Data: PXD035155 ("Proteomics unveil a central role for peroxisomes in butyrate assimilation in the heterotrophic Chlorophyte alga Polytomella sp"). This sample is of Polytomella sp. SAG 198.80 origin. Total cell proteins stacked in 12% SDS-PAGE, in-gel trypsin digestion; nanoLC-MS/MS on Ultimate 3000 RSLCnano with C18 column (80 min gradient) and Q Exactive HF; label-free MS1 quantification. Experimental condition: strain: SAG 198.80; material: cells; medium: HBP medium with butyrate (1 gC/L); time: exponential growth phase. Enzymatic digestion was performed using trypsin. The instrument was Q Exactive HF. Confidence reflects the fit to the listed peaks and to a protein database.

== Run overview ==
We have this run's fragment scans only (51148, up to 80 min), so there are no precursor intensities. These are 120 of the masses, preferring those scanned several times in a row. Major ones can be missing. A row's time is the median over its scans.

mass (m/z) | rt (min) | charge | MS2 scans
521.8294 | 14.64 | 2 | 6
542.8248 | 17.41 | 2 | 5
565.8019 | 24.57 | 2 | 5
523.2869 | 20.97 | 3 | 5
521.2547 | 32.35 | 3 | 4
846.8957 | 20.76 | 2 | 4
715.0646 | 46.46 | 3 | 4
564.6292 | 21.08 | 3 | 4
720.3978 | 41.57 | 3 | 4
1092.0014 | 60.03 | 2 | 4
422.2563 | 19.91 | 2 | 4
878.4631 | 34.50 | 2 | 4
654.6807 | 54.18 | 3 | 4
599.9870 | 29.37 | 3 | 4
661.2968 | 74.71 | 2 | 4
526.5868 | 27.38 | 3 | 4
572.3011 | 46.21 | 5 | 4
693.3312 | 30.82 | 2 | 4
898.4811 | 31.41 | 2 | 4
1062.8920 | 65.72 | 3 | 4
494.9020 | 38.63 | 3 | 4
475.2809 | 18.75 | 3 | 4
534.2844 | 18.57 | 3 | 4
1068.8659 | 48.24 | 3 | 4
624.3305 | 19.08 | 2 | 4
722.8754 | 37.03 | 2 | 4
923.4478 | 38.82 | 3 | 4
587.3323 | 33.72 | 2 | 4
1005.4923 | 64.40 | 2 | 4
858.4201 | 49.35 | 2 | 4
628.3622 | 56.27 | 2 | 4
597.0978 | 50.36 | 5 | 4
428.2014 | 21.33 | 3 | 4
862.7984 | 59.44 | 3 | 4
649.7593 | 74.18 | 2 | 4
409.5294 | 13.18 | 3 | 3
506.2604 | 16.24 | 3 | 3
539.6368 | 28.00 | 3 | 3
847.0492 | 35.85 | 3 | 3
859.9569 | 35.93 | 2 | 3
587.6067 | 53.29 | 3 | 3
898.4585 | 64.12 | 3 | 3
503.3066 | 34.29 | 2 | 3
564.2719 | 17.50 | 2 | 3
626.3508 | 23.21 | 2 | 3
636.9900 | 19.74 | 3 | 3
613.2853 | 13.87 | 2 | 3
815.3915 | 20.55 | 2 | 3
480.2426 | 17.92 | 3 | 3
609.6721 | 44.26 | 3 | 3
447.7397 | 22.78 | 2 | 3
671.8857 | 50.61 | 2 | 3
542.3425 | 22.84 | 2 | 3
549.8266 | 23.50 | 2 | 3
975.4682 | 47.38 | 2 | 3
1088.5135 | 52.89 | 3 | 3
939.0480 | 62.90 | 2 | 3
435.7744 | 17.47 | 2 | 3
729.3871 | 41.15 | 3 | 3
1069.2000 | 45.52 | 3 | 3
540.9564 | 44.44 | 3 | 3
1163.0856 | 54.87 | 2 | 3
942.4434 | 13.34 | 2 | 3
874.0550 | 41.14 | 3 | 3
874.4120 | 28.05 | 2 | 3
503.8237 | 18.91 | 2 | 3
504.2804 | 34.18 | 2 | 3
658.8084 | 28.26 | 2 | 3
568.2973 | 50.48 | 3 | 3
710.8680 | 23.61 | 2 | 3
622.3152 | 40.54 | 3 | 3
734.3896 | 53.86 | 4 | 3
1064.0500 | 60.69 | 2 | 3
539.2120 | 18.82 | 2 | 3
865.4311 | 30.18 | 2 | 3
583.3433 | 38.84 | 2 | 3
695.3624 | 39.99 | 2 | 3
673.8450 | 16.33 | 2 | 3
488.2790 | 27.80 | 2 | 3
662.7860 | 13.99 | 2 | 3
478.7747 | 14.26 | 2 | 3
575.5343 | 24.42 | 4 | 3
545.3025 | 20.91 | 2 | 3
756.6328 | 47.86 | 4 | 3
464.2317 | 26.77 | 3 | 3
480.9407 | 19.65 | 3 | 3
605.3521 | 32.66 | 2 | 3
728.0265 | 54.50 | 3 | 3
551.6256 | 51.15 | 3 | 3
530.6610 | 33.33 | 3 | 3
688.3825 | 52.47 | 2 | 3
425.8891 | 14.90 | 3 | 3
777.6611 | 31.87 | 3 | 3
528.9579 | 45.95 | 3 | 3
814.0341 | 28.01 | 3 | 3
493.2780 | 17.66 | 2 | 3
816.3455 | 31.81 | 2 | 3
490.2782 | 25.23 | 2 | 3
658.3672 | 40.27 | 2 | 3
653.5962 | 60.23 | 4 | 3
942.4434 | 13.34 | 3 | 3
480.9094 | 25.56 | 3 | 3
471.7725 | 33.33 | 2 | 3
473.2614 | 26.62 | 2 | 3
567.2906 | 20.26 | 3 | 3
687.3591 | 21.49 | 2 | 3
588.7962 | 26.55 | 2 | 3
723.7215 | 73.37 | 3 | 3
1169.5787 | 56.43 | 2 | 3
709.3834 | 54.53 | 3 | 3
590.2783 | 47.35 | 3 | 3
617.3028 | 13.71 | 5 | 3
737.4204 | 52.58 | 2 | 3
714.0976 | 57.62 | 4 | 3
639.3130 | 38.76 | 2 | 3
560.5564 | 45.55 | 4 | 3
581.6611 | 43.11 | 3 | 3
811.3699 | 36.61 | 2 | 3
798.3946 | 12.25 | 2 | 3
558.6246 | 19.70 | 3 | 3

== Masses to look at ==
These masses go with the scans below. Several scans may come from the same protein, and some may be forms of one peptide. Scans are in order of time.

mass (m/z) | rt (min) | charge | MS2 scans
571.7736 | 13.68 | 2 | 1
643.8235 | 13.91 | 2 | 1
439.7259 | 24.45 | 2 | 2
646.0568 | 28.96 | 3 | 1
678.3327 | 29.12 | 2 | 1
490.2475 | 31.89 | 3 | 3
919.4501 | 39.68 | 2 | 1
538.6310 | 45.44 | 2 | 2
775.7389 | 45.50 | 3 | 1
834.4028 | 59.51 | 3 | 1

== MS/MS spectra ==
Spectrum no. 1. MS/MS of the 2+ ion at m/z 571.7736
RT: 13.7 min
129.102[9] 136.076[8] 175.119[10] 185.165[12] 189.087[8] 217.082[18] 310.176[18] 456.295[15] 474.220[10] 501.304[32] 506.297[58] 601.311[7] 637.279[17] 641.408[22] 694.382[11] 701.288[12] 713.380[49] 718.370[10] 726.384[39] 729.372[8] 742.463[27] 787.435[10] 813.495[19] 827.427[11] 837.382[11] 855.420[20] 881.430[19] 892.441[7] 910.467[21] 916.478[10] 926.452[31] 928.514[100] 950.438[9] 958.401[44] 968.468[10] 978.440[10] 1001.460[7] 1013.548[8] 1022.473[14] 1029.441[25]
Sequence: TDAEGYPVYK (0.99)
Protein: tRNA-binding domain-containing protein (PPAR00522_LOCUS20775, A0A7S0VRF5, Polytomella parva)
Explained peaks:
y1-H2O	129.102
immonium Y	136.076
a2	189.087
b2	217.082
y2	310.176
y4	506.297
y6	726.384
y7	855.420
y8	926.452

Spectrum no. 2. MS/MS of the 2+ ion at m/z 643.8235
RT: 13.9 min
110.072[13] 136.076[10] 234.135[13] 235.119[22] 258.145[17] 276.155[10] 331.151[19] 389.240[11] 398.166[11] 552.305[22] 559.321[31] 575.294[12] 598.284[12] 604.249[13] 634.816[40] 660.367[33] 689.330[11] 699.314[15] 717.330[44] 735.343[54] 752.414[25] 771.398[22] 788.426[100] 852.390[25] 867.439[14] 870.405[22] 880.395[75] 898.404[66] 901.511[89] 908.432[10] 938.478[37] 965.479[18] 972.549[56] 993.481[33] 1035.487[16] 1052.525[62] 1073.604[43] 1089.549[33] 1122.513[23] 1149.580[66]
Sequence: HPNADSLYLEK (0.99)
Protein: tRNA-binding domain-containing protein (PPAR00522_LOCUS20775, A0A7S0VRF5, Polytomella parva)
Explained peaks:
immonium H	110.072
immonium Y	136.076
b2	235.119
y2-H2O	258.145
y2	276.155
b3-H2O	331.151
y3	389.240
int(PNAD)	398.166
y4	552.305
y10 2+	575.294
int(PNADSL)	598.284
b6-H2O	604.249
prec-H2O 2+	634.816
b7-H2O	717.330
b7	735.343
y6	752.414
y7	867.439
a8	870.405
b8-H2O	880.395
b8	898.404
y8	938.478
b9-H2O	993.481
y9-NH3	1035.487
y9	1052.525
b10-H2O	1122.513
y10	1149.580

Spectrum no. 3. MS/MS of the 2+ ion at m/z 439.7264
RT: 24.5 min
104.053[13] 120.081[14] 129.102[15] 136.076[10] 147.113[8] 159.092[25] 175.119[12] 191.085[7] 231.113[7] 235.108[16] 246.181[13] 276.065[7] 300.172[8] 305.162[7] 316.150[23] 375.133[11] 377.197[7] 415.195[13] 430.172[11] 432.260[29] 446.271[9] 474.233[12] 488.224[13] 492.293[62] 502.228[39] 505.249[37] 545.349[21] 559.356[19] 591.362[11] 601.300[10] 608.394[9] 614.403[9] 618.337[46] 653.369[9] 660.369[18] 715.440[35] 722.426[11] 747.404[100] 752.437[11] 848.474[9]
Sequence: MSDLWVK (0.99)
Protein: Tryptophan synthase beta chain-like PALP domain-containing protein (PPAR00522_LOCUS4656, A0A7S0UTX5, Polytomella parva)
Explained peaks:
immonium M	104.053
y1-H2O	129.102
y1	147.113
immonium W	159.092
a2	191.085
y2	246.181
int(SDL)	316.150
int(DLW)	415.195
y3	432.260
int(SDLW)	502.228
y4	545.349
y5	660.369
y6	747.404

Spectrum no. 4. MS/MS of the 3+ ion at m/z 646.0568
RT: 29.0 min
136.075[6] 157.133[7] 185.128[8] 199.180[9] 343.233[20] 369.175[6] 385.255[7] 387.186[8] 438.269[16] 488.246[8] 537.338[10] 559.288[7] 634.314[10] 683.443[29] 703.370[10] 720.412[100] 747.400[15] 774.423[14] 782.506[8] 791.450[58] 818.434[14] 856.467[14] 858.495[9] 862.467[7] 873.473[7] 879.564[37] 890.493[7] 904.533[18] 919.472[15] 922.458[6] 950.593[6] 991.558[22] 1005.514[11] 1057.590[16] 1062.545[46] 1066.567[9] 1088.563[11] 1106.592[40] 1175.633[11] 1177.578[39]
Sequence: LAVSKPVYQAPVAVAVPVK (0.90)
Protein: tRNA-binding domain-containing protein (PPAR00522_LOCUS20775, A0A7S0VRF5, Polytomella parva)
Explained peaks:
immonium Y	136.075
a2	157.133
b2	185.128
y3	343.233
int(PVAVA)	438.269
int(PVYQ)	488.246
int(PVAVAV)	537.338
y7	683.443
y8	782.506
b8	858.495
y9	879.564
y10	950.593
b10	1057.590

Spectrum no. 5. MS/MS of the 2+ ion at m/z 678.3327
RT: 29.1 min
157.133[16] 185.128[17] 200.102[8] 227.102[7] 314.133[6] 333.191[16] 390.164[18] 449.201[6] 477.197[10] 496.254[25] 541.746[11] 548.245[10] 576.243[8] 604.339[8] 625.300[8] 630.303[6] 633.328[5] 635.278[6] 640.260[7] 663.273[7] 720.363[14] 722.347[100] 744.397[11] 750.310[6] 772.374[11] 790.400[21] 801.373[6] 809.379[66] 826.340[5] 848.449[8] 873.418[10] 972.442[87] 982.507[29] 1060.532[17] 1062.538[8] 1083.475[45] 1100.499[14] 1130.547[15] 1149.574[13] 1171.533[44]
Sequence: ALAQYSPEYWK (0.99)
Protein: Tryptophan synthase beta chain-like PALP domain-containing protein (PPAR00522_LOCUS4656, A0A7S0UTX5, Polytomella parva)
Explained peaks:
a2	157.133
b2	185.128
int(AQ)	200.102
int(PE)	227.102
int(SPE)	314.133
y2	333.191
int(PEY)	390.164
int(YSPE)	477.197
y3	496.254
y8-H2O 2+	541.746
int(PEYW)	576.243
y4	625.300
y5	722.347
y6	809.379
y7	972.442
y8-NH3	1083.475
y8	1100.499
y9	1171.533

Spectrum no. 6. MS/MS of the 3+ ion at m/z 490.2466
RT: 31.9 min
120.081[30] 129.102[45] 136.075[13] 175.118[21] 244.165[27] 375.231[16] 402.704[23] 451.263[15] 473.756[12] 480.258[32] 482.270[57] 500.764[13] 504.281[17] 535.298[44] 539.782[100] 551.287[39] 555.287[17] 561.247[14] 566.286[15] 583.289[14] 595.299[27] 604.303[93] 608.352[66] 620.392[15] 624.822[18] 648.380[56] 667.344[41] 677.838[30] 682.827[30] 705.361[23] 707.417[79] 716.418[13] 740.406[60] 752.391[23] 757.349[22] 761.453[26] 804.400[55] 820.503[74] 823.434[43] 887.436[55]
Sequence: NFEDQIRDIYR (0.99)
Protein: RNA helicase (PPAR00522_LOCUS17444, A0A7S0VFM7, Polytomella parva)
Explained peaks:
immonium F	120.081
immonium Y	136.075
y1	175.118
y3	451.263
y7-NH3 2+	473.756
y7 2+	482.270
y8 2+	539.782
y4	566.286
y9-H2O 2+	595.299
y9 2+	604.303
y10 2+	677.838
y5-NH3	705.361

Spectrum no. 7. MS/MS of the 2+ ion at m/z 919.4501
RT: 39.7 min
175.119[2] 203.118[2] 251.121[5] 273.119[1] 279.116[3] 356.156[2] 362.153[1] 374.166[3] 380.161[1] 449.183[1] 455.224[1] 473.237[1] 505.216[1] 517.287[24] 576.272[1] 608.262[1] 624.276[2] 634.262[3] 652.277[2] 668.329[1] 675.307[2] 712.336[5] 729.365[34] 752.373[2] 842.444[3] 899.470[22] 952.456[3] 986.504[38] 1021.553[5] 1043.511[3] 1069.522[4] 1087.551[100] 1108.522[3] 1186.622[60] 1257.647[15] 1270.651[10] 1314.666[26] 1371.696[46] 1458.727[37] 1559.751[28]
Sequence: FMTSGGAVTSGLPDGWVR (0.99)
Protein: tRNA-binding domain-containing protein (PPAR00522_LOCUS20775, A0A7S0VRF5, Polytomella parva)
Explained peaks:
y1	175.119
a2	251.121
int(SGGA)	273.119
b2	279.116
b3-H2O	362.153
b3	380.161
b4-H2O	449.183
y4	517.287
a7	624.276
b7-H2O	634.262
b7	652.277
y6-NH3	712.336
y6	729.365
y7	842.444
y8	899.470
y9	986.504
y10-H2O	1069.522
y10	1087.551
y11	1186.622
y12	1257.647
y13	1314.666
y14	1371.696
y15	1458.727
y16	1559.751

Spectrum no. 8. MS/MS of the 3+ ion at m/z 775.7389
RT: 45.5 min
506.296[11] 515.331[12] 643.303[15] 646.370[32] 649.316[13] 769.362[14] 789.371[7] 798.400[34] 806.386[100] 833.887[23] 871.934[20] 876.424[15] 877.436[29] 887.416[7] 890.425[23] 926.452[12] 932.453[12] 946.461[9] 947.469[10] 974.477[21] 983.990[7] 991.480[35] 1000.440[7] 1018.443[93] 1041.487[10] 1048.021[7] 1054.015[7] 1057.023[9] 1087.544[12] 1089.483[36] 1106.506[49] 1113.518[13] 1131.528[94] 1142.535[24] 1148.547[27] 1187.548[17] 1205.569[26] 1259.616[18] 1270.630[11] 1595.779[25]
Sequence: VLEQLFPDLKTDAEGYPVYK (0.90)
Protein: tRNA-binding domain-containing protein (PPAR00522_LOCUS20775, A0A7S0VRF5, Polytomella parva)
Explained peaks:
y4	506.296
y14 2+	798.400
y15 2+	871.934
y8	926.452
y17-NH3 2+	983.990
y9	1041.487
y18-H2O 2+	1048.021
y18 2+	1057.023
y10	1142.535
y11	1270.630
y14	1595.779

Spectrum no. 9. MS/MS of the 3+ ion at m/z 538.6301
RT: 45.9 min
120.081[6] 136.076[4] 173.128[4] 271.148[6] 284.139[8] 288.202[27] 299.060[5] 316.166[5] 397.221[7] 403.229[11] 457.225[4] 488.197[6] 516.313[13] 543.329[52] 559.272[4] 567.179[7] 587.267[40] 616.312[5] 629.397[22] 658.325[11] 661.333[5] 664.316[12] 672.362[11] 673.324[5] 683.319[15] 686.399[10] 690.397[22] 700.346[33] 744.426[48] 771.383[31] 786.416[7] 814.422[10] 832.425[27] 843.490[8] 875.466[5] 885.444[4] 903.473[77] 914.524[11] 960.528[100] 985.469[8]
Sequence: KEDDVIAVDLLDIR (0.99)
Protein: tRNA-binding domain-containing protein (PPAR00522_LOCUS20775, A0A7S0VRF5, Polytomella parva)
Explained peaks:
y2	288.202
y3	403.229
int(DLLD)	457.225
b4	488.197
y4	516.313
a5	559.272
b5	587.267
y5	629.397
b6-NH3	683.319
b6	700.346
y6	744.426
b7	771.383
y7	843.490
y8	914.524
b9	985.469

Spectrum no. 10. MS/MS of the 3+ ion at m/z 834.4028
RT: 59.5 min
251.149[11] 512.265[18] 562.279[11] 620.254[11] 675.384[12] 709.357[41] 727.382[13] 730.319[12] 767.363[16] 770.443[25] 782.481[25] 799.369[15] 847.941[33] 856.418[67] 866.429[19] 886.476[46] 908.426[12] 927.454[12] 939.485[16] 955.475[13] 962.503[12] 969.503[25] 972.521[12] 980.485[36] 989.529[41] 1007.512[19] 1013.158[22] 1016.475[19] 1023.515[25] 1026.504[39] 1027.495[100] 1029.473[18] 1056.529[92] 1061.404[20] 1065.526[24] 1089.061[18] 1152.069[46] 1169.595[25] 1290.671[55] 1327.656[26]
Sequence: DGSVVC(cam)GSNQGLSAISLFFAEQSK (0.60)
Protein: tRNA-binding domain-containing protein (PPAR00522_LOCUS20775, A0A7S0VRF5, Polytomella parva), if the peptide is right
Explained peaks:
y5	562.279
y6	709.357
y7	856.418
y8	969.503
y9	1056.529

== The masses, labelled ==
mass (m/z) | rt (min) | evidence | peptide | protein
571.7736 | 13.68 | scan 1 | TDAEGYPVYK | tRNA-binding domain-containing protein (A0A7S0VRF5)
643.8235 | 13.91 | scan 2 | HPNADSLYLEK | tRNA-binding domain-containing protein (A0A7S0VRF5)
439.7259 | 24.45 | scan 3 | MSDLWVK | Tryptophan synthase beta chain-like PALP domain-containing protein (A0A7S0UTX5)
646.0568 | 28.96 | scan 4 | LAVSKPVYQAPVAVAVPVK | tRNA-binding domain-containing protein (A0A7S0VRF5)
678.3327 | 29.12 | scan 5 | ALAQYSPEYWK | Tryptophan synthase beta chain-like PALP domain-containing protein (A0A7S0UTX5)
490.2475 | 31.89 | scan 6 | NFEDQIRDIYR | RNA helicase (A0A7S0VFM7)
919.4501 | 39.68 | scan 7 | FMTSGGAVTSGLPDGWVR | tRNA-binding domain-containing protein (A0A7S0VRF5)
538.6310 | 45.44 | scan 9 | KEDDVIAVDLLDIR | tRNA-binding domain-containing protein (A0A7S0VRF5)
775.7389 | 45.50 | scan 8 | VLEQLFPDLKTDAEGYPVYK | tRNA-binding domain-containing protein (A0A7S0VRF5)
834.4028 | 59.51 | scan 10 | DGSVVC(cam)GSNQGLSAISLFFAEQSK (uncertain) | tRNA-binding domain-containing protein (A0A7S0VRF5), if the peptide is right

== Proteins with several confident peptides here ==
- Scans 1, 2, 4, 7, 8 and 9: 6 peptides of tRNA-binding domain-containing protein (PPAR00522_LOCUS20775, A0A7S0VRF5, Polytomella parva). These scans cover residues 183-201, 297-310, 320-330, 424-443 and 447-464 of its 464 residues. Scan 10 may belong here too.
- Scans 3 and 5: 2 peptides of Tryptophan synthase beta chain-like PALP domain-containing protein (PPAR00522_LOCUS4656, A0A7S0UTX5, Polytomella parva). These scans cover residues 93-103 and 160-166 of its 273 residues.